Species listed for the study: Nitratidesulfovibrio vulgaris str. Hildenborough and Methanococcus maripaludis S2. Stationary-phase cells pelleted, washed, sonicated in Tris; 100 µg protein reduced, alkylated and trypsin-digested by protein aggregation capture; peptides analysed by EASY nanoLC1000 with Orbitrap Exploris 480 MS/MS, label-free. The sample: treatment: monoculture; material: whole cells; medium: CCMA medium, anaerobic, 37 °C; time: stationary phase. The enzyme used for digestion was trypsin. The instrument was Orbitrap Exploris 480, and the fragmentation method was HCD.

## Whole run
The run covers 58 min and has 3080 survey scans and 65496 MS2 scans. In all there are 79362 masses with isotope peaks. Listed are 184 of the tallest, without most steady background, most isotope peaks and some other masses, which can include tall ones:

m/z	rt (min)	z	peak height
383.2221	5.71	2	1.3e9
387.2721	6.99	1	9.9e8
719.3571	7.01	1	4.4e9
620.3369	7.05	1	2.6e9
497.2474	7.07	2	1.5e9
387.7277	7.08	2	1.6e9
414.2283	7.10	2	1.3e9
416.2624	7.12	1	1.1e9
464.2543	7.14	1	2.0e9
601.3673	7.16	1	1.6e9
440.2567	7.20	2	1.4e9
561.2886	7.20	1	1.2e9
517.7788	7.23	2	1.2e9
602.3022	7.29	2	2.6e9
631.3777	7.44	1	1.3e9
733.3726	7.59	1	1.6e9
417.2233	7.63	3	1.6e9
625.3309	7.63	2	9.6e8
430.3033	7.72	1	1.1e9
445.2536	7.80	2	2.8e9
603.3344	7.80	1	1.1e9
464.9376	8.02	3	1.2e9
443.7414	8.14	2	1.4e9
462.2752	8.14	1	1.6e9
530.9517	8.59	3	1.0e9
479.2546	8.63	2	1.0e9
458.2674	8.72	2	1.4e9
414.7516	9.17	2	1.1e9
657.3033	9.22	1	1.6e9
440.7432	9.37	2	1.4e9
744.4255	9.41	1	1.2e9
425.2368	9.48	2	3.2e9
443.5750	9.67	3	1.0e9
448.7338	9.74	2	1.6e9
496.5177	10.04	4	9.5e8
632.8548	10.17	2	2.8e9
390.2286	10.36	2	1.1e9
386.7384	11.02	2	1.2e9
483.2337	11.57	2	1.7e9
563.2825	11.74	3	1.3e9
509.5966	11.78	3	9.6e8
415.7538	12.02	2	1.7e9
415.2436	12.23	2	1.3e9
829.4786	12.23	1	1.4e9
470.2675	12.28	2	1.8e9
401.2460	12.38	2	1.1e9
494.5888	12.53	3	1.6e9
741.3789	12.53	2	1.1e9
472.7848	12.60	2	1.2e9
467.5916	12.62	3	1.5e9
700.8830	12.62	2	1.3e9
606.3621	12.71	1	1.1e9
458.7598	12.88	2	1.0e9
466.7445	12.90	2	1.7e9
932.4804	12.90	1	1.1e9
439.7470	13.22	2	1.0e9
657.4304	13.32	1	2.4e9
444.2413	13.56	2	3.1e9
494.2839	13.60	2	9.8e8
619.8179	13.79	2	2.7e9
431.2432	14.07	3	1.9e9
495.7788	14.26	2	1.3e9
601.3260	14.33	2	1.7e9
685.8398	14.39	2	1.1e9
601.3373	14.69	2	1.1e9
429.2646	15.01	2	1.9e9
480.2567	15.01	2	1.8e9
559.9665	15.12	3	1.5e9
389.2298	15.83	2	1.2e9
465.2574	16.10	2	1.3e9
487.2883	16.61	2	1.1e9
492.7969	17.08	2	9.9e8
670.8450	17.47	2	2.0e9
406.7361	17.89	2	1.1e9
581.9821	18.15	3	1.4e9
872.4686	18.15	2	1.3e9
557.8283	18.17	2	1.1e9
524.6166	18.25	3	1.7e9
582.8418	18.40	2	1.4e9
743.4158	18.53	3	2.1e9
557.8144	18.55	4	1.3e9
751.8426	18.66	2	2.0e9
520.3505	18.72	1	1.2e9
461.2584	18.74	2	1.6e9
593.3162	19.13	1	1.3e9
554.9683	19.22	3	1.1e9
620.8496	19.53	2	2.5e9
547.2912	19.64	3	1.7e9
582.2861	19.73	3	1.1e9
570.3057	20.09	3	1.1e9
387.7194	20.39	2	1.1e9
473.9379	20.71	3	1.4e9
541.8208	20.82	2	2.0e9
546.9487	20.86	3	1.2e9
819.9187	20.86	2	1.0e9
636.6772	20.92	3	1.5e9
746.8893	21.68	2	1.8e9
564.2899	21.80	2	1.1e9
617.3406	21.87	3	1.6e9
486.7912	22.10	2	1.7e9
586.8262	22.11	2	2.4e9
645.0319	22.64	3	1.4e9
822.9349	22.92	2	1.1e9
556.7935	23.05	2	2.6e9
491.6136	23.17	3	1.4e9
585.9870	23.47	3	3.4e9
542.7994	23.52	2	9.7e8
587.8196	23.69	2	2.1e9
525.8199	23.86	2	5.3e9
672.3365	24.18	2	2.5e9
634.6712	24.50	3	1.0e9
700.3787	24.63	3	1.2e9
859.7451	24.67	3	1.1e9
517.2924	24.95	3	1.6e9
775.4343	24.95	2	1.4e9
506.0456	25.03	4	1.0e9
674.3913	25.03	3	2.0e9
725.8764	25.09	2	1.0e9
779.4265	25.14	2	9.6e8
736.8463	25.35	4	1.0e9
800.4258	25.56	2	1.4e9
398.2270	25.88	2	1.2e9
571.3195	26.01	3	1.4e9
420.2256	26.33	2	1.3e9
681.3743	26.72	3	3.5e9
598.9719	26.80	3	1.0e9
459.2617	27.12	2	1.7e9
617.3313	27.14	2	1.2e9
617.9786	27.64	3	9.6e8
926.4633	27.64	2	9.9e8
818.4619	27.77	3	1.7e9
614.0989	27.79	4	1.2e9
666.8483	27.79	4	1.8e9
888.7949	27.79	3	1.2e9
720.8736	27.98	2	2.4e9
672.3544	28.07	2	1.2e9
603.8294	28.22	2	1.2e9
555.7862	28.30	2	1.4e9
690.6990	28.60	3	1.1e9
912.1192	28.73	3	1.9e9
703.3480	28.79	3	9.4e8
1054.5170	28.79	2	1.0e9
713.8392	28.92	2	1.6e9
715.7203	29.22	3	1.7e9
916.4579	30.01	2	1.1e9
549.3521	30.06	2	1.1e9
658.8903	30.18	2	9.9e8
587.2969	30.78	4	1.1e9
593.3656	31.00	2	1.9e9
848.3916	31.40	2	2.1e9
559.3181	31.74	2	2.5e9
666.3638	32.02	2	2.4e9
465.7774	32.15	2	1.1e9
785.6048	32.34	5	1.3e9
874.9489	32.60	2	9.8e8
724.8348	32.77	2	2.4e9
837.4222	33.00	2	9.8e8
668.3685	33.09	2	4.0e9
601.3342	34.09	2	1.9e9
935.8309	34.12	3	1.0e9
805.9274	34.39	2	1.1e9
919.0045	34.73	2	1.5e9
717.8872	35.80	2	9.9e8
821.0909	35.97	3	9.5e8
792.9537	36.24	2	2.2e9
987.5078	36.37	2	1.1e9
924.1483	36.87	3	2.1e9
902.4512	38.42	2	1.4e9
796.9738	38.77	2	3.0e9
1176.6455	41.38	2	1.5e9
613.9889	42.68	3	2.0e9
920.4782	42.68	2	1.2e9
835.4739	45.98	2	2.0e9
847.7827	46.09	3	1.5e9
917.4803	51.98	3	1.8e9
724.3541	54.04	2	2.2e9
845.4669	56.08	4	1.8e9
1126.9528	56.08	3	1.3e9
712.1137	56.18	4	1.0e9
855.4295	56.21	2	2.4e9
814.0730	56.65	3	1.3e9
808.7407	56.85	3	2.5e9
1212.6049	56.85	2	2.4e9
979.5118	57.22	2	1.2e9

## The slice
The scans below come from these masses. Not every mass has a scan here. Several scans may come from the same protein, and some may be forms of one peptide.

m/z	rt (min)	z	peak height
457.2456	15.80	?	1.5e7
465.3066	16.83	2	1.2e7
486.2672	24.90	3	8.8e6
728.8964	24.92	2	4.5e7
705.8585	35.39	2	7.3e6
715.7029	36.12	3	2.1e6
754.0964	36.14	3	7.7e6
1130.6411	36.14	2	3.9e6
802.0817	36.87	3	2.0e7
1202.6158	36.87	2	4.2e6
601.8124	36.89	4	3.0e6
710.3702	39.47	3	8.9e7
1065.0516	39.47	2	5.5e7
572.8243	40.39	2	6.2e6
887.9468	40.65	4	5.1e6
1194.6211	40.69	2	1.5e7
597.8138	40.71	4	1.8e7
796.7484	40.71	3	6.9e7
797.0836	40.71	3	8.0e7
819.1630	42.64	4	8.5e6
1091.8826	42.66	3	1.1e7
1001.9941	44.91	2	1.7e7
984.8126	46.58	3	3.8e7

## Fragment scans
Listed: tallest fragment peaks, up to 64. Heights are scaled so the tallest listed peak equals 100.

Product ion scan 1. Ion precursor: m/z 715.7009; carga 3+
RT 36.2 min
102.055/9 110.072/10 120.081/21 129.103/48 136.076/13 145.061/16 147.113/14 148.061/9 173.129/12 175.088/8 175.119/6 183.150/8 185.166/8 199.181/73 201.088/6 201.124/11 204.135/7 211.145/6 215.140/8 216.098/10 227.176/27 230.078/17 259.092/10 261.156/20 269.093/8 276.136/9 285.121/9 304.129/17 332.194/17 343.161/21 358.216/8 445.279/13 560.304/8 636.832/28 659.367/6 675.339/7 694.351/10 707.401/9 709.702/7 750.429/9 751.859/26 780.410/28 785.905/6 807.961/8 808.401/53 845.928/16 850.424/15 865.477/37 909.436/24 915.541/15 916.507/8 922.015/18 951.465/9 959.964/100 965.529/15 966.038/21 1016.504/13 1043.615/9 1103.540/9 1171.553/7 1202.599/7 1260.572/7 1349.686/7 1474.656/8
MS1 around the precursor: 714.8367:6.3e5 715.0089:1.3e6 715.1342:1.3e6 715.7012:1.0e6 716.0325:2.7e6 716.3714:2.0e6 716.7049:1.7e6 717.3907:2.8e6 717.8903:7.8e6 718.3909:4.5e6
Labelled peaks: 959.964 = y17++; 199.181 = a2; 808.401 = y15++; 129.103 = y1-H2O; 636.832 = y12++; 227.176 = b2; 751.859 = y14++; 909.436 = y16++; 261.156 = y3; 332.194 = y4; 304.129 = internal TW(+15.99); 230.078 = internal ND; 147.113 = y1; 445.279 = y5; 1016.504 = y18++; 694.351 = y13++; 276.136 = internal TW(+15.99)-CO; 215.140 = internal IT; 560.304 = y6; 709.702 = parent-H2O+++; 204.135 = y2
Ranking: {"LITW(+15.99)LDDLRNDDVDIAGGK": "90%"}

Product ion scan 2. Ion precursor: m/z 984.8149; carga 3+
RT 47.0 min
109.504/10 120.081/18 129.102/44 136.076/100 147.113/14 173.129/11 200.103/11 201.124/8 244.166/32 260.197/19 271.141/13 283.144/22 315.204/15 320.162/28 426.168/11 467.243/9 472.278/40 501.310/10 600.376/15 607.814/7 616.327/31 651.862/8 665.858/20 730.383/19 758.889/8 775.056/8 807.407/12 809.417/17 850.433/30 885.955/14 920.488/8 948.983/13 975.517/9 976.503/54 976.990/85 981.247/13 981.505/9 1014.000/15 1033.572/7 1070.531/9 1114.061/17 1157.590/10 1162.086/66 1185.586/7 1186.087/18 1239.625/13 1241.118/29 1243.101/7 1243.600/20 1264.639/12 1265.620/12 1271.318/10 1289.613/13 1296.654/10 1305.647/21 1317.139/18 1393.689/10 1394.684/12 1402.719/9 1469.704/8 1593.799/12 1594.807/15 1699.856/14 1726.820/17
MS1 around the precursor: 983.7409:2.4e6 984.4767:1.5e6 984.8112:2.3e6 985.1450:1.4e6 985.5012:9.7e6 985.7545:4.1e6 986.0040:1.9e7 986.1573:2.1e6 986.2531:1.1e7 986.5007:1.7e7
Labelled peaks: no ion series assigned
Ranking: none found

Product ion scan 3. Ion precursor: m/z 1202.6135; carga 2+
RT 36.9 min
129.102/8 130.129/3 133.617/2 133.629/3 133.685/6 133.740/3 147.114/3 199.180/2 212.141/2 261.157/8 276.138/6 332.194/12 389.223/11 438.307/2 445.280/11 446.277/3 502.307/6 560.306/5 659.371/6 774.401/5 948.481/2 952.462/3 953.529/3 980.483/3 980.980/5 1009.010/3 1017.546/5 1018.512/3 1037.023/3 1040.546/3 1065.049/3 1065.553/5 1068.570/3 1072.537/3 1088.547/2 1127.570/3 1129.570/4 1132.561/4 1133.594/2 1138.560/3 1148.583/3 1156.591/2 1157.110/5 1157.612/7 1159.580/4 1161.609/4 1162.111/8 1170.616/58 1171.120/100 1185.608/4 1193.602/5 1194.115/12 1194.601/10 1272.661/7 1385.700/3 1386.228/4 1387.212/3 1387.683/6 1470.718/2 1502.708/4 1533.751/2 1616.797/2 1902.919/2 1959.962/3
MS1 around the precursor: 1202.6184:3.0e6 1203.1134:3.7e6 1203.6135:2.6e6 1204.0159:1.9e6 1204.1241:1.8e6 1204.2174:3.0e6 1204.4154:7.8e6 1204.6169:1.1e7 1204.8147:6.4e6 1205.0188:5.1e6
Against scan 1, the neutral mass is about 259.13 Da heavier. Recurring here: scan 1's y1, y3, y4, y5 and y6.
Labelled peaks: 1171.120 = parent-CH4SO++ M+1; 1170.616 = parent-CH4SO++; 1194.115 = parent-NH3++; 332.194 = y4; 445.280 = y5; 389.223 = b3; 129.102 = y1-H2O; 261.157 = y3; 1272.661 = y12; 502.307 = b4; 659.371 = y7; 1387.683 = y13; 276.138 = b2; 980.980 = b16++ M+1; 774.401 = y8; 1017.546 = b8; 1065.553 = y19++ M+1; 560.306 = y6; 1193.602 = parent-H2O++; 1132.561 = b9; 1129.570 = b20++; 1502.708 = y14; 1159.580 = y11; 1072.537 = b18++; 1065.049 = y19++; 147.114 = y1; 980.483 = b16++; 1068.570 = b9-CH4SO; 1037.023 = b17++; 1959.962 = b16; 438.307 = b4-CH4SO; 212.141 = b2-CH4SO; 1902.919 = y17
Ranking: {"M(+15.99)KLITWLDDLRNDDVDIAGGK": "99%"}

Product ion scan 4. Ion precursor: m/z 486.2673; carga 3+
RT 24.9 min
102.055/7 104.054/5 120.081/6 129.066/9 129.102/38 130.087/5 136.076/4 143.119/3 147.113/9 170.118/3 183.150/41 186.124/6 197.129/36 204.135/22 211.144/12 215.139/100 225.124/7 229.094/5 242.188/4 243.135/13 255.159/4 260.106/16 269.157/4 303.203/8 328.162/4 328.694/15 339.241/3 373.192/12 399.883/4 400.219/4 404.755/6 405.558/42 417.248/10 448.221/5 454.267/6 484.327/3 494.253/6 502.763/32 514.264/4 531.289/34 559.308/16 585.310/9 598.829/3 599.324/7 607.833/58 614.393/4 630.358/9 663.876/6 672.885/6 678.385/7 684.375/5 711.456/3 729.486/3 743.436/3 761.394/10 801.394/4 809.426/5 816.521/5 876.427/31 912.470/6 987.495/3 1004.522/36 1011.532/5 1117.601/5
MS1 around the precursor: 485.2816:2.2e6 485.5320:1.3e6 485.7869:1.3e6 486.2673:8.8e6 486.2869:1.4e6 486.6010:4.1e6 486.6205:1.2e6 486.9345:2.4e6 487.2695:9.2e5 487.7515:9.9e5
Labelled peaks: 215.139 = a2; 607.833 = y11++; 405.558 = y11+++; 183.150 = internal IP-CO; 129.102 = y1-H2O; 1004.522 = y9; 531.289 = y5; 502.763 = y9++; 876.427 = y8; 204.135 = y2; 559.308 = y10++; 243.135 = b2; 211.144 = internal IP; 761.394 = y7; 417.248 = y4; 147.113 = y1; 630.358 = y6; 585.310 = internal PIKDM; 303.203 = y3; 225.124 = b2-H2O; 102.055 = a1; 599.324 = y11-NH3++; 678.385 = b6-H2O; 186.124 = y2-H2O; 494.253 = y9-NH3++; 454.267 = internal PIKD; 684.375 = internal PIKDMV; 229.094 = internal NN; 1117.601 = y10; 104.054 = Imm-M; 130.087 = y1-NH3; 809.426 = b7-H2O; 328.162 = internal VNN; 400.219 = y4-NH3; 514.264 = y5-NH3; 242.188 = internal IK; 987.495 = y9-NH3; 339.241 = internal PIK; 598.829 = y11-H2O++
Ranking: {"EIPIKDMVNNVGK": "99%"}

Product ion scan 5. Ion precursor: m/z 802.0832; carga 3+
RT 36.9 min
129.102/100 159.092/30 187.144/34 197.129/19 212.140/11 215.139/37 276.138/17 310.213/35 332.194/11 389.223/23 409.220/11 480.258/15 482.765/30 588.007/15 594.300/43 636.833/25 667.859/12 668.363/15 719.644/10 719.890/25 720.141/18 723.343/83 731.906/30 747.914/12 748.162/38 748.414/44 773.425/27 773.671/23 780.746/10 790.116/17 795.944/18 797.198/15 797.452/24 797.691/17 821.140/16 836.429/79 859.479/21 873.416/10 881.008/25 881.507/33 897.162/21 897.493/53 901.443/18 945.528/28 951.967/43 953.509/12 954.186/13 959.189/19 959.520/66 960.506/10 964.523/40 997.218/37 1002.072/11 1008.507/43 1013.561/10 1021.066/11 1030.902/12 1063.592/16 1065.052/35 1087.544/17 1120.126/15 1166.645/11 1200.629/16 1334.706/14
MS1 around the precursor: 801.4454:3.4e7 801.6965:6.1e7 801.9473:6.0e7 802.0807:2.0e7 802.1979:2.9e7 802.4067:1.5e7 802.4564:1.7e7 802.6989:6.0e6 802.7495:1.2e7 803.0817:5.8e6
The same neutral mass as scan 3, at another charge and at about the same time. The peaks in common include scan 3's b2, b3, y4 and y19++.
Labelled peaks: 129.102 = y1-H2O; 951.967 = y17++; 1008.507 = y18++; 1065.052 = y19++; 159.092 = Imm-W; 636.833 = y12++; 389.223 = b3; 901.443 = y16++; 276.138 = b2; 212.140 = b2-CH4SO; 332.194 = y4; 780.746 = parent-CH4SO+++
Ranking: {"M(+15.99)KLITWLDDLRNDDVDIAGGK": "90%"}

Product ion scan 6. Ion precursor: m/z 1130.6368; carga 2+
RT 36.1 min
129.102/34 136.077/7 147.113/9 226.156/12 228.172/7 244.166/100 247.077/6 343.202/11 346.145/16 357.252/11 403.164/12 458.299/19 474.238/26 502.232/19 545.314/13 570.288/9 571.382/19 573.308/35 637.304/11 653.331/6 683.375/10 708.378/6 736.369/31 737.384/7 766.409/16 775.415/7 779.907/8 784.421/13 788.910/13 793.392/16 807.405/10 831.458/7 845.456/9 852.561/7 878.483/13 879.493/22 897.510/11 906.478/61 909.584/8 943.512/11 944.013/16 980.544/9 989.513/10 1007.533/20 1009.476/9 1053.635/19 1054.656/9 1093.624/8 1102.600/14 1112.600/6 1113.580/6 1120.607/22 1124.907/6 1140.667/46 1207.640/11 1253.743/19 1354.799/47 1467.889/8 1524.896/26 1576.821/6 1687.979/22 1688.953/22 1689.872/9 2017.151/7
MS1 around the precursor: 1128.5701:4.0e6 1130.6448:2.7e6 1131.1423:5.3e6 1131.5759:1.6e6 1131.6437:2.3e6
Labelled peaks: 244.166 = y2; 906.478 = b8; 1354.799 = y14; 1140.667 = y12; 573.308 = b5; 129.102 = y1-H2O; 736.369 = b6; 1524.896 = y16; 474.238 = b4; 1120.607 = b10; 1687.979 = y17; 1007.533 = b9; 458.299 = y4; 571.382 = y5; 1053.635 = y11; 1253.743 = y13; 346.145 = internal DMV; 944.013 = b19-NH3++; 793.392 = b7; 1102.600 = b10-H2O; 545.314 = a5; 878.483 = a8; 788.910 = b16++; 226.156 = y2-H2O; 343.202 = b3; 357.252 = y3; 943.512 = b19-H2O++; 1207.640 = b11; 989.513 = b9-H2O; 845.456 = b17++; 147.113 = y1; 1689.872 = b17; 779.907 = b16-H2O++; 909.584 = y9; 1467.889 = y15; 852.561 = y8; 136.077 = Imm-Y; 228.172 = b2; 708.378 = a6; 1576.821 = b16; 247.077 = internal DM
Ranking: {"VKDMVYGITISGSGPAIITIPK": "99%"}

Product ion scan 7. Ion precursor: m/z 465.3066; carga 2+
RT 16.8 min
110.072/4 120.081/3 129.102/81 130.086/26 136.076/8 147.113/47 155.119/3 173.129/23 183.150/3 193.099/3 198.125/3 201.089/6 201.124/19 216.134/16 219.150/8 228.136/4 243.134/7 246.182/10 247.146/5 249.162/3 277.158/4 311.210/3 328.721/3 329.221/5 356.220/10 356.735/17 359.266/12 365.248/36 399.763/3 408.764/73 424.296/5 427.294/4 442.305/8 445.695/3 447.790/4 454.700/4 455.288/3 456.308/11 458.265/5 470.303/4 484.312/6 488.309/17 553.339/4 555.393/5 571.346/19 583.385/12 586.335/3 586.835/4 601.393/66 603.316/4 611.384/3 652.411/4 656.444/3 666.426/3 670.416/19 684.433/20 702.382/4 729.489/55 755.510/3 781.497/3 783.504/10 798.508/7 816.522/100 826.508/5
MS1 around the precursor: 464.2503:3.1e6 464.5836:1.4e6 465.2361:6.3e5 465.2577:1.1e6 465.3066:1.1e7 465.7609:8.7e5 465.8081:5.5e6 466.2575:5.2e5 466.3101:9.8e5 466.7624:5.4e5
Labelled peaks: 816.522 = y7; 129.102 = y1-H2O; 408.764 = y7++; 601.393 = y5; 729.489 = y6; 147.113 = y1; 365.248 = y6++; 130.086 = y1-NH3; 173.129 = a2; 684.433 = b6; 571.346 = b5; 201.124 = b2; 356.735 = y6-NH3++; 488.309 = y4; 216.134 = internal SK; 583.385 = y5-H2O; 359.266 = y3; 356.220 = internal LEL; 783.504 = b7; 246.182 = y2; 442.305 = b4; 798.508 = y7-H2O; 243.134 = internal LE; 484.312 = internal KLEL; 329.221 = b3; 424.296 = b4-H2O; 458.265 = internal SKLE; 553.339 = b5-H2O; 470.303 = y4-H2O; 311.210 = b3-H2O; 198.125 = internal SK-H2O; 455.288 = internal LELV; 399.763 = y7-H2O++; 666.426 = b6-H2O
Ranking: {"LSKLELVK": "99%"}

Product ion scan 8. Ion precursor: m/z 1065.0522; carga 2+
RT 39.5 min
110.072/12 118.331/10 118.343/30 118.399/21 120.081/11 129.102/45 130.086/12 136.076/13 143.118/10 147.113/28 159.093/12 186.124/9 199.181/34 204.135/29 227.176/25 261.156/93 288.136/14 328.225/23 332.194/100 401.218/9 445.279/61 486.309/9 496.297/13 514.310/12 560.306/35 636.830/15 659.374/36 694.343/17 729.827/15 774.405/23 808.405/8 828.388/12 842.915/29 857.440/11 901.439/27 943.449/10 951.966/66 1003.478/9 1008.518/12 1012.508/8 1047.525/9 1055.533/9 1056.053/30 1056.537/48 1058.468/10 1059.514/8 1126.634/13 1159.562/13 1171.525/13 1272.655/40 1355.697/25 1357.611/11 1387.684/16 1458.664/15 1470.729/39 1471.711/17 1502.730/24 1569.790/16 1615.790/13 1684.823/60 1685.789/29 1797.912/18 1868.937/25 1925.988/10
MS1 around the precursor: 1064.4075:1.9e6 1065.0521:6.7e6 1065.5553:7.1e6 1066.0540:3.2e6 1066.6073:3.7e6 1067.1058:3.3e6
Against scan 1, the neutral mass is about 15.99 Da lighter. Recurring here: that scan's y2, y3, y4, y5, y6, y12++, y13++ and y15++. Moved by the same mass, divided by the ion's charge: scan 1's y16++ to 901.439, y17++ to 951.966, y18++ to 1008.518.
Labelled peaks: 332.194 = y4; 261.156 = y3; 951.966 = y17++; 445.279 = y5; 1684.823 = b14; 1056.537 = parent-NH3++; 129.102 = y1-H2O; 1272.655 = y12; 1470.729 = b12; 659.374 = y7; 560.306 = y6; 199.181 = a2; 1056.053 = parent-H2O++; 204.135 = y2; 842.915 = b14++; 147.113 = y1; 901.439 = y16++; 1355.697 = b11; 227.176 = b2; 1868.937 = b16; 1502.730 = y14; 774.405 = y8; 328.225 = b3; 1797.912 = b15; 694.343 = y13++; 1387.684 = y13; 1569.790 = b13; 636.830 = y12++; 288.136 = internal TW; 1159.562 = y11; 496.297 = b4-H2O; 1615.790 = y15; 1126.634 = b9; 514.310 = b4; 130.086 = y1-NH3; 159.093 = Imm-W; 1008.518 = y18++; 857.440 = b7; 943.449 = y17-NH3++; 1925.988 = b17; 1003.478 = y10; 486.309 = a4; 186.124 = y2-H2O; 401.218 = internal ITW; 808.405 = y15++
Ranking: {"LITWLDDLRNDDVDIAGGK": "99%"}

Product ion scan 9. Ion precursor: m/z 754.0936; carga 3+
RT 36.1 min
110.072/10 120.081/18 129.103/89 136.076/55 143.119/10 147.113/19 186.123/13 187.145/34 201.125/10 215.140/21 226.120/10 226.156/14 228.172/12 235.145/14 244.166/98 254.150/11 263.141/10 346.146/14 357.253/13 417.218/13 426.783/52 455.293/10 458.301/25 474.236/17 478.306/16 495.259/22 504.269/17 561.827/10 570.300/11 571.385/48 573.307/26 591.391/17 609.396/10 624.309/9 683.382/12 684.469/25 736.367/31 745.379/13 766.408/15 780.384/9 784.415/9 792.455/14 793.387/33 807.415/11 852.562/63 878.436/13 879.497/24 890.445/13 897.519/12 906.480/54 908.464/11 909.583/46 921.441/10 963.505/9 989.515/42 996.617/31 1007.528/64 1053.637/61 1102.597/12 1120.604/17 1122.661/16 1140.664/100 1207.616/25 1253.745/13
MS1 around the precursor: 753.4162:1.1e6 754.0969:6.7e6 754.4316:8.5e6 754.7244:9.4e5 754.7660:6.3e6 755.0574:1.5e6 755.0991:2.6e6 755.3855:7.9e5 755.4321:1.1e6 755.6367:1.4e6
Same neutral mass as scan 6, at another charge and at about the same time. The peaks in common include scan 6's y3, y4, y5, y8, y9, y11, y12 and y13.
Labelled peaks: 1140.664 = y12; 244.166 = y2; 129.103 = y1-H2O; 1007.528 = b9; 852.562 = y8; 1053.637 = y11; 136.076 = Imm-Y; 906.480 = b8; 426.783 = y8++; 571.385 = y5; 909.583 = y9; 989.515 = b9-H2O; 187.145 = internal IT-CO; 793.387 = b7; 996.617 = y10; 736.367 = b6; 573.307 = b5; 458.301 = y4; 684.469 = y6; 495.259 = b9-H2O++; 215.140 = internal IT; 147.113 = y1; 504.269 = b9++; 474.236 = b4; 1120.604 = b10; 1122.661 = y12-H2O; 346.146 = internal DMV; 226.156 = y2-H2O; 235.145 = internal VY-CO; 357.253 = y3; 1253.745 = y13; 1102.597 = b10-H2O; 228.172 = b2; 201.125 = internal IS; 609.396 = internal PAIITI; 226.120 = internal GPA; 263.141 = internal VY; 561.827 = y12-H2O++; 455.293 = y9++; 780.384 = b16-NH3++
Ranking: {"VKDMVYGITISGSGPAIITIPK": "99%"}

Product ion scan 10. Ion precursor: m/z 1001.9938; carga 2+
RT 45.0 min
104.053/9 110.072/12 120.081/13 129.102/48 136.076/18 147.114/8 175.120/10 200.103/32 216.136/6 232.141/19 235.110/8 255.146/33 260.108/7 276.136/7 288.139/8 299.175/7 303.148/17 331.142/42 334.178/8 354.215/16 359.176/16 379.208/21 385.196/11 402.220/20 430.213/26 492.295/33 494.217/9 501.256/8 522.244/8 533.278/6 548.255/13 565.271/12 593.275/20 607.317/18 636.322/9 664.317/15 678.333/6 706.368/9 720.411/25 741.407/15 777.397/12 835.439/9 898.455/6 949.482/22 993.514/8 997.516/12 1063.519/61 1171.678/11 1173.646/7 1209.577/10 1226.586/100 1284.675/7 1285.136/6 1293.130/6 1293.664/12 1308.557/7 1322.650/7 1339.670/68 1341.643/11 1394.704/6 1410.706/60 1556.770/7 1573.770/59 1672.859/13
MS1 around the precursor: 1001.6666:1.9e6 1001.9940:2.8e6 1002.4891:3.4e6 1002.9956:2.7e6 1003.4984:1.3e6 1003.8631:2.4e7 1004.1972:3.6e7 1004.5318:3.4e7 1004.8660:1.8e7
Labelled peaks: 1226.586 = y10; 1339.670 = y11; 1063.519 = y9; 1410.706 = y12; 1573.770 = y13; 331.142 = b4; 492.295 = y4; 200.103 = b3; 430.213 = b5; 720.411 = y6; 949.482 = y8; 379.208 = y3; 593.275 = b6; 402.220 = a5; 232.141 = y2; 136.076 = Imm-Y; 607.317 = y5; 303.148 = a4; 359.176 = internal AGMV; 664.317 = b7; 1672.859 = y14; 120.081 = Imm-F; 777.397 = b8; 175.120 = y1; 1209.577 = y10-NH3; 835.439 = y7; 636.322 = a7; 104.053 = Imm-M; 288.139 = internal GMV; 334.178 = internal VYA; 235.110 = internal YA; 260.108 = internal AGM; 1322.650 = y11-NH3
Ranking: {"AAGMVYALYNNDLDLFGR": "99%"}

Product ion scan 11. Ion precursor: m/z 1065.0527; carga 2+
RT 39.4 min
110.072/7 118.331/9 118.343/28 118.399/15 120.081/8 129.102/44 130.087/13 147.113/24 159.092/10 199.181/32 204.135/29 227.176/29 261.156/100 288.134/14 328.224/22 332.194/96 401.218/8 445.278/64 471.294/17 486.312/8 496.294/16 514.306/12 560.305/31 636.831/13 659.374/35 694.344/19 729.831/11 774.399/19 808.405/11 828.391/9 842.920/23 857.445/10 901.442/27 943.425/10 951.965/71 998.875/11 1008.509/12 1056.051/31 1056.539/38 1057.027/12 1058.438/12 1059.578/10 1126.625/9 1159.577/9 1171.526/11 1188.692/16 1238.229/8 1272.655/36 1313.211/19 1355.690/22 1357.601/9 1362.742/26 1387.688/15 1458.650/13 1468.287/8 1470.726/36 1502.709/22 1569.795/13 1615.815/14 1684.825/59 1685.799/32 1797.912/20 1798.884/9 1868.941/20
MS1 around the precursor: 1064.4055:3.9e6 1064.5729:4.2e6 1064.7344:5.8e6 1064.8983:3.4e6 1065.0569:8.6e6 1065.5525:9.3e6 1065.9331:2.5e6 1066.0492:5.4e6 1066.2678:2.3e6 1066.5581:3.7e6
The same precursor as scan 8 and at about the same time. The peaks in common include scan 8's y12++, y13, y13++, y14, y15++, y16++, y17++ and y18++.
Labelled peaks: 261.156 = y3; 332.194 = y4; 951.965 = y17++; 445.278 = y5; 1684.825 = b14; 129.102 = y1-H2O; 1056.539 = parent-NH3++; 1272.655 = y12; 1470.726 = b12; 659.374 = y7; 199.181 = a2; 560.305 = y6; 1056.051 = parent-H2O++; 227.176 = b2; 204.135 = y2; 901.442 = y16++; 147.113 = y1; 842.920 = b14++; 328.224 = b3; 1355.690 = b11; 1502.709 = y14; 1868.941 = b16; 1797.912 = b15; 774.399 = y8; 694.344 = y13++; 496.294 = b4-H2O; 1387.688 = y13; 288.134 = internal TW; 130.087 = y1-NH3; 636.831 = y12++; 1569.795 = b13; 514.306 = b4; 1008.509 = y18++; 808.405 = y15++; 857.445 = b7; 159.092 = Imm-W; 1159.577 = y11; 1126.625 = b9; 401.218 = internal ITW; 486.312 = a4
Ranking: {"LITWLDDLRNDDVDIAGGK": "99%"}

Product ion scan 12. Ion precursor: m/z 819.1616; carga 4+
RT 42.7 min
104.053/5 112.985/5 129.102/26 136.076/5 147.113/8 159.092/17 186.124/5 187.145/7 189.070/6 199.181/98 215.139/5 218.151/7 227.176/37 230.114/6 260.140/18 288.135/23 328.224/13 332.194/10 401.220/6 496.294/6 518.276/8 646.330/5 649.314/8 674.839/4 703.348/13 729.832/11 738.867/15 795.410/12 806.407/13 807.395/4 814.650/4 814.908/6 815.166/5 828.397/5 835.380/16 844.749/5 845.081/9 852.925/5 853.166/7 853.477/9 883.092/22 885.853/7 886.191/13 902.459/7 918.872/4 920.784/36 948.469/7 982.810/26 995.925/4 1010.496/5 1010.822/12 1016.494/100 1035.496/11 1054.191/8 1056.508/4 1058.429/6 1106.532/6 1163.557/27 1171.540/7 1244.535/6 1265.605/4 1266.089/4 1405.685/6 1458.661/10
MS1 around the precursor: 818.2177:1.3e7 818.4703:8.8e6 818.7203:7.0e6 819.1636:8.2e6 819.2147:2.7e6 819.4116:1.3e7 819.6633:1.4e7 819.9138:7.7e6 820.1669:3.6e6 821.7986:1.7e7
Against scan 11, this peptide measures about 1144.53 Da heavier. Recurring here: scan 11's b2, b3 and y1. Shifted by that mass: that scan's y3 to 1405.685 (y14 here).
Labelled peaks: 1016.494 = y28+++; 199.181 = a2; 227.176 = b2; 920.784 = y26+++; 1163.557 = y11; 129.102 = y1-H2O; 982.810 = y27+++; 288.135 = internal TW; 883.092 = y25+++; 260.140 = internal TW-CO; 159.092 = Imm-W; 835.380 = y7; 738.867 = y15++; 806.407 = y23+++; 703.348 = y14++; 328.224 = b3; 795.410 = y16++; 1035.496 = y9; 332.194 = y3; 845.081 = y24+++ M+1; 649.314 = y5; 518.276 = y4; 1054.191 = y29+++; 147.113 = y1; 902.459 = y18++; 218.151 = y2; 187.145 = internal IT-CO; 948.469 = y8; 1405.685 = y14; 401.220 = internal ITW; 1106.532 = y10; 814.908 = parent-NH3++++; 496.294 = b4-H2O; 646.330 = y12++; 104.053 = Imm-M; 852.925 = y17++; 215.139 = internal IT; 186.124 = internal GK; 815.166 = parent-NH3++++ M+1; 844.749 = y24+++; 674.839 = y13++
Ranking: {"LITWLDDLRNDDVDIAGGKGASLGEMWNAK": "99%"}

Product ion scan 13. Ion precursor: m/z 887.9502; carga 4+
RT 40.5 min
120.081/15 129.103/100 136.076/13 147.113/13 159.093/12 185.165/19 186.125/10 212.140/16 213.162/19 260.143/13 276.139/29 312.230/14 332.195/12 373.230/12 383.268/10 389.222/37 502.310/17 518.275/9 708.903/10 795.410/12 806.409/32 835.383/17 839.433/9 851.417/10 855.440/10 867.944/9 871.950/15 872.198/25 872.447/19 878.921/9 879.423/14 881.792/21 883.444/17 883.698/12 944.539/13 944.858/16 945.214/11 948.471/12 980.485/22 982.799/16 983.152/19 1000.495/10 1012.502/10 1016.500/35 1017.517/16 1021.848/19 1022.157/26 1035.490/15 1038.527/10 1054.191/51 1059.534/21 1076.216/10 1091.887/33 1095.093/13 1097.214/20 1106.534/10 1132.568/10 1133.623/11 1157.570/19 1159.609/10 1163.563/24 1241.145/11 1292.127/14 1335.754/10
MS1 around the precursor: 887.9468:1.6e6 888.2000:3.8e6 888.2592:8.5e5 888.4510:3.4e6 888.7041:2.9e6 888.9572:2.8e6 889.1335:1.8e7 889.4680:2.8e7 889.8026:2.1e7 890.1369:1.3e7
Against scan 3, this peptide measures about 1144.56 Da heavier. Recurring here: scan 3's b2, b3, b4, b9, b16++ and y1.
Labelled peaks: 129.103 = y1-H2O; 1054.191 = y29+++; 389.222 = b3; 1016.500 = y28+++; 1091.887 = y30+++; 806.409 = y23+++; 276.139 = b2; 872.198 = parent-CH4SO++++ M+1; 1163.563 = y11; 980.485 = b16++; 872.447 = parent-CH4SO++++ M+2; 835.383 = y7; 883.444 = parent-H2O++++; 502.310 = b4; 982.799 = y27+++; 212.140 = b2-CH4SO; 1035.490 = y9; 871.950 = parent-CH4SO++++; 1292.127 = b24-H2O++; 147.113 = y1; 332.195 = y3; 883.698 = parent-NH3++++; 159.093 = Imm-W; 795.410 = y16++; 948.471 = y8; 186.125 = internal GK; 1132.568 = b9; 1106.534 = y10; 518.275 = y4
Ranking: {"M(+15.99)KLITWLDDLRNDDVDIAGGKGASLGEMWNAK": "90%"}

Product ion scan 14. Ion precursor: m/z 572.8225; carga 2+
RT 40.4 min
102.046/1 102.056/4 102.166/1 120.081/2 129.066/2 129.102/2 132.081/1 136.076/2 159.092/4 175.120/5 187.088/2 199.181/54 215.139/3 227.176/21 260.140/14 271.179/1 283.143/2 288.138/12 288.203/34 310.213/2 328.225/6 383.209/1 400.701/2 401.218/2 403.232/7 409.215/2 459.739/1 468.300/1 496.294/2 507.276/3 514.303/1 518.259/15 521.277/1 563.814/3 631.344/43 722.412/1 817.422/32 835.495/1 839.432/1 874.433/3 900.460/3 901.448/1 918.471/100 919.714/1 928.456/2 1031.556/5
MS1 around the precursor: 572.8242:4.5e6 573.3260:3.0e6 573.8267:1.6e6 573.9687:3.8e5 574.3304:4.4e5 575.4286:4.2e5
Relative to scan 8, this peptide measures about 984.46 Da lighter. Shared peaks include scan 8's b2, b3 and b4. Moved by the same mass, divided by the ion's charge: that scan's y12 to 288.203 (y2 here), y13 to 403.232 (y3 here), y14 to 518.259 (y4 here), y15 to 631.344 (y5 here), y16++ to 409.215 (y6++ here).
Labelled peaks: 918.471 = y7; 199.181 = a2; 631.344 = y5; 288.203 = y2; 817.422 = y6; 227.176 = b2; 518.259 = y4; 260.140 = internal TW-CO; 288.138 = internal TW; 403.232 = y3; 328.225 = b3; 1031.556 = y8; 175.120 = y1; 159.092 = Imm-W; 507.276 = y8-H2O++; 563.814 = parent-H2O++; 900.460 = y7-H2O; 215.139 = internal IT; 310.213 = b3-H2O; 401.218 = internal ITW; 496.294 = b4-H2O; 409.215 = y6++; 400.701 = y6-NH3++; 901.448 = y7-NH3; 383.209 = internal ITW-H2O; 514.303 = b4; 271.179 = y2-NH3; 839.432 = b7-H2O; 459.739 = y7++
Ranking: {"LITWLDDLR": "99%"}

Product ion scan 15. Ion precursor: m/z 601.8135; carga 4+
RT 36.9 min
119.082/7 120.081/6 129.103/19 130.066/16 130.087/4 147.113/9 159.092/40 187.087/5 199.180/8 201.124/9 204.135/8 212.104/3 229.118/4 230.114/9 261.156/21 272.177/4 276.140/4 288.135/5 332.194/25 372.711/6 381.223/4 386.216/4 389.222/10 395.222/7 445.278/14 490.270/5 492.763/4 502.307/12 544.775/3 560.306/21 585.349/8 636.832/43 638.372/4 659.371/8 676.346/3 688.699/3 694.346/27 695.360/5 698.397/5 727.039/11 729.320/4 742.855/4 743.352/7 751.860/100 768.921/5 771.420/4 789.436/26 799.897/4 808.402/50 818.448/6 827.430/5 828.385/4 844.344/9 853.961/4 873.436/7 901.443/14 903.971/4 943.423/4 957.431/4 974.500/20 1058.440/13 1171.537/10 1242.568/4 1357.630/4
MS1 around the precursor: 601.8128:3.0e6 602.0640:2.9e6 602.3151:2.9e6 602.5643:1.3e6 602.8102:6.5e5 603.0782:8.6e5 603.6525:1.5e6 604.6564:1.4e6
Same neutral mass as scan 5, at another charge and at about the same time. Shared peaks include that scan's b2, b3, y4, y12++ and y16++.
Labelled peaks: 751.860 = y14++; 808.402 = y15++; 636.832 = y12++; 159.092 = Imm-W; 694.346 = y13++; 789.436 = b6; 332.194 = y4; 261.156 = y3; 560.306 = y6; 129.103 = y1-H2O; 445.278 = y5; 901.443 = y16++; 502.307 = b4; 389.222 = b3; 147.113 = y1; 201.124 = internal LD-CO; 659.371 = y7; 204.135 = y2; 585.349 = b5-H2O; 743.352 = y14-NH3++; 395.222 = b6++; 873.436 = b14++; 288.135 = internal TW; 742.855 = y14-H2O++; 276.140 = b2; 229.118 = internal LD; 386.216 = b6-H2O++; 130.087 = y1-NH3; 771.420 = b6-H2O
Ranking: {"M(+15.99)KLITWLDDLRNDDVDIAGGK": "99%"}

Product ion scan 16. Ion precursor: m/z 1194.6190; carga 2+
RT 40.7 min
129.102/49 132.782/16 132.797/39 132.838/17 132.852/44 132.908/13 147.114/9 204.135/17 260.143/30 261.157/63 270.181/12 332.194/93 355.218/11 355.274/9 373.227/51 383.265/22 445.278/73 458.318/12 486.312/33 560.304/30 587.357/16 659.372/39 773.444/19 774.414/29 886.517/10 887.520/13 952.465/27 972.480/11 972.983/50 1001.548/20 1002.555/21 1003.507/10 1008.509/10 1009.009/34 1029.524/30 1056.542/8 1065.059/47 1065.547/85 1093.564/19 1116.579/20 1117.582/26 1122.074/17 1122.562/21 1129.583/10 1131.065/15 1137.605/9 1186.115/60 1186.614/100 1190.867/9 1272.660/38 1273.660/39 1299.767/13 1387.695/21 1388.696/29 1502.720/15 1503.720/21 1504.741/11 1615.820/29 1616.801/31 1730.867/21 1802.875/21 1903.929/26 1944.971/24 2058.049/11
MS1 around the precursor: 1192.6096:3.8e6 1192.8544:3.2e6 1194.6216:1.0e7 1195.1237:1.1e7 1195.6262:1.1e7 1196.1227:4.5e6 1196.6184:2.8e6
Against scan 3, the neutral mass is about 15.99 Da lighter. Recurring here: scan 3's y5, y6, y7, y8, y12, y13, y14 and y19++. Shifted by that mass: that scan's b2 to 260.143, b3 to 373.227, b4 to 486.312, b8 to 1001.548, b9 to 1116.579.
Labelled peaks: 1186.614 = parent-NH3++ M+1; 332.194 = y4; 445.278 = y5; 261.157 = y3; 1186.115 = parent-NH3++; 373.227 = b3; 129.102 = y1-H2O; 1065.059 = y19++; 659.372 = y7; 1273.660 = y12 M+1; 1272.660 = y12; 486.312 = b4; 260.143 = b2; 560.304 = y6; 774.414 = y8; 1388.696 = y13 M+1; 1615.820 = y15; 1117.582 = b9 M+1; 1503.720 = y14 M+1; 1387.695 = y13; 1002.555 = b8 M+1; 1001.548 = b8; 1116.579 = b9; 773.444 = b6; 204.135 = y2; 587.357 = b5; 1502.720 = y14; 458.318 = a4; 972.480 = b16++; 355.218 = b3-H2O; 1008.509 = y18++; 886.517 = b7; 355.274 = internal KLI; 147.114 = y1; 1056.542 = y19-NH3++
Ranking: {"MKLITWLDDLRNDDVDIAGGK": "99%"}

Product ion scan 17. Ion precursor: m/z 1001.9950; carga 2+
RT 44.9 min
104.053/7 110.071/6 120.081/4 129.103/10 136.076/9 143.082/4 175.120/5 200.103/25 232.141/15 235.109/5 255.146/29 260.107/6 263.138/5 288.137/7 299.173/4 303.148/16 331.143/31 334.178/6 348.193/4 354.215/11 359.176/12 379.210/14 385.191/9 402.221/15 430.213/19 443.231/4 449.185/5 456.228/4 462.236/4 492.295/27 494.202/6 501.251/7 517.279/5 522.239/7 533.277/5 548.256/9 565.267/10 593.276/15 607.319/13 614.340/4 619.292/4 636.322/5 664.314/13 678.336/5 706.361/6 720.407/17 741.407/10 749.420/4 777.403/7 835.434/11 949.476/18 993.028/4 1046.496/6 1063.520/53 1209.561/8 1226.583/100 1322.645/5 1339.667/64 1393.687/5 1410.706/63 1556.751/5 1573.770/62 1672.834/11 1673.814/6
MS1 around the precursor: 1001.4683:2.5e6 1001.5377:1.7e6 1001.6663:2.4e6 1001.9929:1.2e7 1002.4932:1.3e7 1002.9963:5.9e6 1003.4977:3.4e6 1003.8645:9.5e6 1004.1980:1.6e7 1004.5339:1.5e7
The same precursor as scan 10 and at about the same time. The peaks in common include scan 10's y7, y8, y9, y10, y11, y12, y13 and y14.
Labelled peaks: 1226.583 = y10; 1339.667 = y11; 1410.706 = y12; 1573.770 = y13; 1063.520 = y9; 331.143 = b4; 492.295 = y4; 200.103 = b3; 430.213 = b5; 949.476 = y8; 720.407 = y6; 303.148 = a4; 232.141 = y2; 402.221 = a5; 593.276 = b6; 379.210 = y3; 607.319 = y5; 664.314 = b7; 359.176 = internal AGMV; 1672.834 = y14; 835.434 = y7; 136.076 = Imm-Y; 1209.561 = y10-NH3; 777.403 = b8; 288.137 = internal GMV; 104.053 = Imm-M; 334.178 = internal VYA; 260.107 = internal AGM; 1046.496 = y9-NH3; 235.109 = internal YA; 175.120 = y1; 636.322 = a7; 1556.751 = y13-NH3; 1393.687 = y12-NH3; 263.138 = internal VY; 1322.645 = y11-NH3; 120.081 = Imm-F; 348.193 = internal YAL; 143.082 = b2; 462.236 = internal ALYN
Ranking: {"AAGMVYALYNNDLDLFGR": "99%"}

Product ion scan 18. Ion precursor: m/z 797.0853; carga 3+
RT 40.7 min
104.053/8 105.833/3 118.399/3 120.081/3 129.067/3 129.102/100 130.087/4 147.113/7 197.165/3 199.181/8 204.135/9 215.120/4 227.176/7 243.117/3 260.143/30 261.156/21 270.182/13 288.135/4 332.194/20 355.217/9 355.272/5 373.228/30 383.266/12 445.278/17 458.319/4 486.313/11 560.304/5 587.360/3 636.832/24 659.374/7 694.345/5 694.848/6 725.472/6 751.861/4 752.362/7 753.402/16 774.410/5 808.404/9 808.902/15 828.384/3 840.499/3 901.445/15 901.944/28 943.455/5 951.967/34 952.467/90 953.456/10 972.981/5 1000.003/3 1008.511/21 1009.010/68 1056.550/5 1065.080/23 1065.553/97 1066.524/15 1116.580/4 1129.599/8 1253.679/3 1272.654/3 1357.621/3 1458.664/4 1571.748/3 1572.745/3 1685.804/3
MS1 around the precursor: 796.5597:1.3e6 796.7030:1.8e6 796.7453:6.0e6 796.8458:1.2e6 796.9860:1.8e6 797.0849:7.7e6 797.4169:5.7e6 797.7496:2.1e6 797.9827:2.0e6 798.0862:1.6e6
Labelled peaks: 129.102 = y1-H2O; 952.467 = y17++ M+1; 1009.010 = y18++ M+1; 951.967 = y17++; 373.228 = b3; 260.143 = b2; 901.944 = y16++ M+1; 636.832 = y12++; 261.156 = y3; 1008.511 = y18++; 332.194 = y4; 445.278 = y5; 901.445 = y16++; 808.902 = y15++ M+1; 486.313 = b4; 355.217 = b3-H2O; 808.404 = y15++; 204.135 = y2; 104.053 = Imm-M; 659.374 = y7; 147.113 = y1; 752.362 = y14++ M+1; 694.848 = y13++ M+1; 694.345 = y13++; 560.304 = y6; 355.272 = internal KLI; 943.455 = y17-NH3++; 751.861 = y14++; 458.319 = a4; 130.087 = y1-NH3; 1116.580 = b9; 587.360 = b5; 243.117 = b2-NH3; 1272.654 = y12; 1000.003 = y18-NH3++
Ranking: {"MKLITWLDDLRNDDVDIAGGK via the M+1 peak": "99%"}

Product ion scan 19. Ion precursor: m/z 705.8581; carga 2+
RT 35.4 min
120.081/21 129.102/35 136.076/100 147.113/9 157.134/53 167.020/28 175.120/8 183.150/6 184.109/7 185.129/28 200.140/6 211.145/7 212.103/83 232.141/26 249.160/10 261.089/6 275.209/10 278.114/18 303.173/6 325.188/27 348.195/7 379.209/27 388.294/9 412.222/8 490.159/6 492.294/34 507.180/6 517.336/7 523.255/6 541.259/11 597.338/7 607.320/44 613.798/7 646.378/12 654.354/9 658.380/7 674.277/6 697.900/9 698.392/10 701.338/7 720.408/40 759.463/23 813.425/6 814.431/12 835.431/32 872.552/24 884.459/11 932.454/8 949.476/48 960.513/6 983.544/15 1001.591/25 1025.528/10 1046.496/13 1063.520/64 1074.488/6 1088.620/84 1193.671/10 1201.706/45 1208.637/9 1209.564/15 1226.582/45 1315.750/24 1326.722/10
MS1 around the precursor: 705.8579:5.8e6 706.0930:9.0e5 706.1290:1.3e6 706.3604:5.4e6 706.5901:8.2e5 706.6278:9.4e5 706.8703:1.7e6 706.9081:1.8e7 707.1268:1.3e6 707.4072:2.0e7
Compared with scan 10, the neutral mass is about 592.27 Da lighter. Recurring here: that scan's y3, y4, y5, y6, y7, y8, y9 and y10. Shifted by that mass: that scan's b8 to 185.129 (b2 here).
Labelled peaks: 136.076 = Imm-Y; 1063.520 = y9; 157.134 = a2; 949.476 = y8; 1226.582 = y10; 607.320 = y5; 720.408 = y6; 492.294 = y4; 835.431 = y7; 185.129 = b2; 379.209 = y3; 232.141 = y2; 120.081 = Imm-F; 278.114 = internal YN; 1209.564 = y10-NH3; 1046.496 = y9-NH3; 175.120 = y1; 932.454 = y8-NH3; 348.195 = b3; 613.798 = y10++; 523.255 = y9-H2O++; 674.277 = b6-NH3
Ranking: {"ALYNNDLDLFGR": "99%"}

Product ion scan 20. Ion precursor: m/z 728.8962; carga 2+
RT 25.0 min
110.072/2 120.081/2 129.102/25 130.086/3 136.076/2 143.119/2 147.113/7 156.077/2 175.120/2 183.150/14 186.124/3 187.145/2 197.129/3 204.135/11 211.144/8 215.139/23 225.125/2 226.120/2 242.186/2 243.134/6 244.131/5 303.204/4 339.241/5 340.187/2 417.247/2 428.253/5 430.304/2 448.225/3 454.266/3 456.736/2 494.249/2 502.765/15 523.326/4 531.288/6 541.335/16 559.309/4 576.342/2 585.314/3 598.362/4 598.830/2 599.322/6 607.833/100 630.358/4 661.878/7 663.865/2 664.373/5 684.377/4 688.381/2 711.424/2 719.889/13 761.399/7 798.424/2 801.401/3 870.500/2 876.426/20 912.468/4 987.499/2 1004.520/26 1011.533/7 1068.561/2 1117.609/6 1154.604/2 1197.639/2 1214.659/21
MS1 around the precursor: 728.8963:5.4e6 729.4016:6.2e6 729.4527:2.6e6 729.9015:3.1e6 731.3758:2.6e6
The same neutral mass as scan 4, at another charge and at about the same time. The peaks in common include scan 4's y6, y7, y8, y9, y9++, y10, y10++ and y11++.
Labelled peaks: 607.833 = y11++; 1004.520 = y9; 129.102 = y1-H2O; 215.139 = a2; 1214.659 = y11; 876.426 = y8; 502.765 = y9++; 183.150 = internal IP-CO; 719.889 = parent-H2O++; 204.135 = y2; 211.144 = internal IP; 761.399 = y7; 147.113 = y1; 599.322 = y11-NH3++; 243.134 = b2; 1117.609 = y10; 531.288 = y5; 664.373 = y12++; 339.241 = internal PIK; 244.131 = internal KD; 303.204 = y3; 684.377 = internal PIKDMV; 559.309 = y10++; 630.358 = y6; 454.266 = internal PIKD; 130.086 = y1-NH3; 186.124 = y2-H2O; 417.247 = y4; 598.830 = y11-H2O++; 340.187 = b3; 987.499 = y9-NH3; 1197.639 = y11-NH3; 242.186 = internal IK; 225.125 = b2-H2O; 494.249 = y9-NH3++
Ranking: {"EIPIKDMVNNVGK": "99%"}

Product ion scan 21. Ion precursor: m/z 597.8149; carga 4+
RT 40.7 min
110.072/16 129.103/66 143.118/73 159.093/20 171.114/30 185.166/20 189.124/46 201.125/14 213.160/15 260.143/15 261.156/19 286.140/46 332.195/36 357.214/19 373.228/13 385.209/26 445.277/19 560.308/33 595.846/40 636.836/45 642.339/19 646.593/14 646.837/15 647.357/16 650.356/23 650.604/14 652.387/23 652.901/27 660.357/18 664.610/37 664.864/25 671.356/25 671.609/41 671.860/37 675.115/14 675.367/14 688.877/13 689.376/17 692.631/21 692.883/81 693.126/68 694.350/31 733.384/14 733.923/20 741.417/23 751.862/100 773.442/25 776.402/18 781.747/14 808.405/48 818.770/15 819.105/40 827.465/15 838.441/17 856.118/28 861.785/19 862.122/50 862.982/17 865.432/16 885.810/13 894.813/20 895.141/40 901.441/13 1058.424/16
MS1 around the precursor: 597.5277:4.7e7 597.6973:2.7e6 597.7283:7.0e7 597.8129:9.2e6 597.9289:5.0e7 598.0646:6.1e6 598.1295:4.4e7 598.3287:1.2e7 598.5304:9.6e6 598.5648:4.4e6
Same neutral mass as scan 16, at another charge and at about the same time. Shared peaks include that scan's b2, b3, b6, y3, y4, y5 and y6.
Labelled peaks: 751.862 = y14++; 129.103 = y1-H2O; 808.405 = y15++; 636.836 = y12++; 332.195 = y4; 560.308 = y6; 694.350 = y13++; 773.442 = b6; 159.093 = Imm-W; 445.277 = y5; 261.156 = y3; 865.432 = b14++; 260.143 = b2; 373.228 = b3; 901.441 = y16++
Ranking: {"MKLITWLDDLRNDDVDIAGGK": "99%"}

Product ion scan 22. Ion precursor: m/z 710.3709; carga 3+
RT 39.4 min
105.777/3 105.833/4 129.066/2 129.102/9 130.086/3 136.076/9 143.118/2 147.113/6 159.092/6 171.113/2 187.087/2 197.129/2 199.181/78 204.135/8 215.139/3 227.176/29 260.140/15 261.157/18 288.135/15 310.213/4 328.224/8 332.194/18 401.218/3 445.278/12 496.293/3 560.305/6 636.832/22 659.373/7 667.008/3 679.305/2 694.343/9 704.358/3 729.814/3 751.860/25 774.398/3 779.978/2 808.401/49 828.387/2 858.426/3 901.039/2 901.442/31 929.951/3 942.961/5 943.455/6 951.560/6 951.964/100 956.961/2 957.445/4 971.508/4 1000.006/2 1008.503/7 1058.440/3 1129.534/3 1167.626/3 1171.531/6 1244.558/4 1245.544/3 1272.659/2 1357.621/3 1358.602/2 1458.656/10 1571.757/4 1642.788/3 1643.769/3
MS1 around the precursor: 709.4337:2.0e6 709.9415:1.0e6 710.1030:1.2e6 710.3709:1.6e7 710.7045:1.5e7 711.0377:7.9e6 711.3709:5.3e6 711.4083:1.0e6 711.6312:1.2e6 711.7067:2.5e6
Same neutral mass as scan 11, at another charge and at about the same time. The peaks in common include scan 11's y8, y12, y12++, y13++, y15++, y16++, y17++ and y18++.
Labelled peaks: 951.964 = y17++; 199.181 = a2; 808.401 = y15++; 901.442 = y16++; 227.176 = b2; 751.860 = y14++; 636.832 = y12++; 332.194 = y4; 261.157 = y3; 288.135 = internal TW; 260.140 = internal TW-CO; 445.278 = y5; 129.102 = y1-H2O; 694.343 = y13++; 328.224 = b3; 204.135 = y2; 1008.503 = y18++; 659.373 = y7; 943.455 = y17-NH3++; 147.113 = y1; 159.092 = Imm-W; 560.305 = y6; 942.961 = y17-H2O++; 310.213 = b3-H2O; 774.398 = y8; 401.218 = internal ITW; 215.139 = internal IT; 496.293 = b4-H2O; 130.086 = y1-NH3; 129.066 = internal AG; 1272.659 = y12; 197.129 = internal IT-H2O
Ranking: {"LITWLDDLRNDDVDIAGGK": "99%"}

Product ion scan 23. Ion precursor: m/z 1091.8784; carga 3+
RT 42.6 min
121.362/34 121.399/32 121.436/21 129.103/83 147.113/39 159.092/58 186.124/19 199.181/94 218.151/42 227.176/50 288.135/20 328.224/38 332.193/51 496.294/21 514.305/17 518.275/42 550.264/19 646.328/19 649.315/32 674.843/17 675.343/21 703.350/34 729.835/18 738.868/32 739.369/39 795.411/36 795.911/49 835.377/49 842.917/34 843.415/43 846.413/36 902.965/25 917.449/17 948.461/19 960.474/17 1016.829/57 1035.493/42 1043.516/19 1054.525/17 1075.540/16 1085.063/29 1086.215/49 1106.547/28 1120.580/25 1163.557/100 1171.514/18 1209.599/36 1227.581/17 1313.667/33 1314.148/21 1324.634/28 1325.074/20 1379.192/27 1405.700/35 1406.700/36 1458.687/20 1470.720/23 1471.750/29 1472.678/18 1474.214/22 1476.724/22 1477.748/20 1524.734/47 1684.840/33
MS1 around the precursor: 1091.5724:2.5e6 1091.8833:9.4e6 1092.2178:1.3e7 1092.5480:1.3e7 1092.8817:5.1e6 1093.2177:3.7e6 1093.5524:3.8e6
The same neutral mass as scan 12, at another charge and at about the same time. Shared peaks include scan 12's y10, y11, y12++, y13++, y14, y14++, y15++ and y16++.
Labelled peaks: 1163.557 = y11; 199.181 = a2; 129.103 = y1-H2O; 159.092 = Imm-W; 332.193 = y3; 227.176 = b2; 1086.215 = parent-NH3+++; 795.911 = y16++ M+1; 835.377 = y7; 843.415 = b14++ M+1; 1035.493 = y9; 218.151 = y2; 518.275 = y4; 147.113 = y1; 739.369 = y15++ M+1; 328.224 = b3; 795.411 = y16++; 1406.700 = y14 M+1; 1405.700 = y14; 703.350 = y14++; 842.917 = b14++; 1684.840 = b14; 649.315 = y5; 738.868 = y15++; 1106.547 = y10; 1470.720 = b12; 1476.724 = y15; 496.294 = b4-H2O; 675.343 = y13++ M+1; 288.135 = internal TW; 948.461 = y8; 646.328 = y12++; 186.124 = internal GK; 514.305 = b4; 674.843 = y13++; 1075.540 = b20-H2O++
Ranking: {"LITWLDDLRNDDVDIAGGKGASLGEMWNAK": "99%"}
Probable second peptide in the scan: YIQFADSMYFAPAQPYDR (2+, m/z 1092.00): 550.264 = y4; 846.413 = y7; 917.449 = y8; 1227.581 = y10

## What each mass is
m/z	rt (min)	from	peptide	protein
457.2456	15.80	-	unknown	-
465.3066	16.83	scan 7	LSKLELVK	thrB
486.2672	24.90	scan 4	EIPIKDMVNNVGK	thrB
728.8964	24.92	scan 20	EIPIKDMVNNVGK	thrB
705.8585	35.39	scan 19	ALYNNDLDLFGR	thrB
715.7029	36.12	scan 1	LITW(+15.99)LDDLRNDDVDIAGGK	ppsA
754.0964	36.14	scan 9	VKDMVYGITISGSGPAIITIPK	thrB
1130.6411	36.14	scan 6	VKDMVYGITISGSGPAIITIPK	thrB
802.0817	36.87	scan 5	M(+15.99)KLITWLDDLRNDDVDIAGGK	ppsA
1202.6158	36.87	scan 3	M(+15.99)KLITWLDDLRNDDVDIAGGK	ppsA
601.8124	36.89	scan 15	M(+15.99)KLITWLDDLRNDDVDIAGGK	ppsA
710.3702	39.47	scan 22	LITWLDDLRNDDVDIAGGK	ppsA
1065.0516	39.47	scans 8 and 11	LITWLDDLRNDDVDIAGGK	ppsA
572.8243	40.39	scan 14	LITWLDDLR	ppsA
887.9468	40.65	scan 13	M(+15.99)KLITWLDDLRNDDVDIAGGKGASLGEMWNAK	ppsA
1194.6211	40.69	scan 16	MKLITWLDDLRNDDVDIAGGK	ppsA
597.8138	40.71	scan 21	MKLITWLDDLRNDDVDIAGGK	ppsA
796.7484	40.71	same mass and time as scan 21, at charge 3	MKLITWLDDLRNDDVDIAGGK	ppsA
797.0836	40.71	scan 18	MKLITWLDDLRNDDVDIAGGK via the M+1 peak	ppsA
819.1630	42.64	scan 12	LITWLDDLRNDDVDIAGGKGASLGEMWNAK	ppsA
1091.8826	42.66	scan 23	LITWLDDLRNDDVDIAGGKGASLGEMWNAK	ppsA
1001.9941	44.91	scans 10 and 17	AAGMVYALYNNDLDLFGR	thrB
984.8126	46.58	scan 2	unknown	-

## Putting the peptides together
- Scans 1, 3, 5, 8, 11, 12, 13, 14, 15, 16, 18, 21, 22 and 23: 5 peptides of Phosphoenolpyruvate synthase (ppsA, Q6LY97). These scans cover residues 1-32 of its 758 residues.
- Scans 4, 6, 7, 9, 10, 17, 19 and 20: 5 peptides of Homoserine kinase (thrB, Q6M0H5). These scans cover residues 116-123, 190-220 and 246-267 of its 301 residues.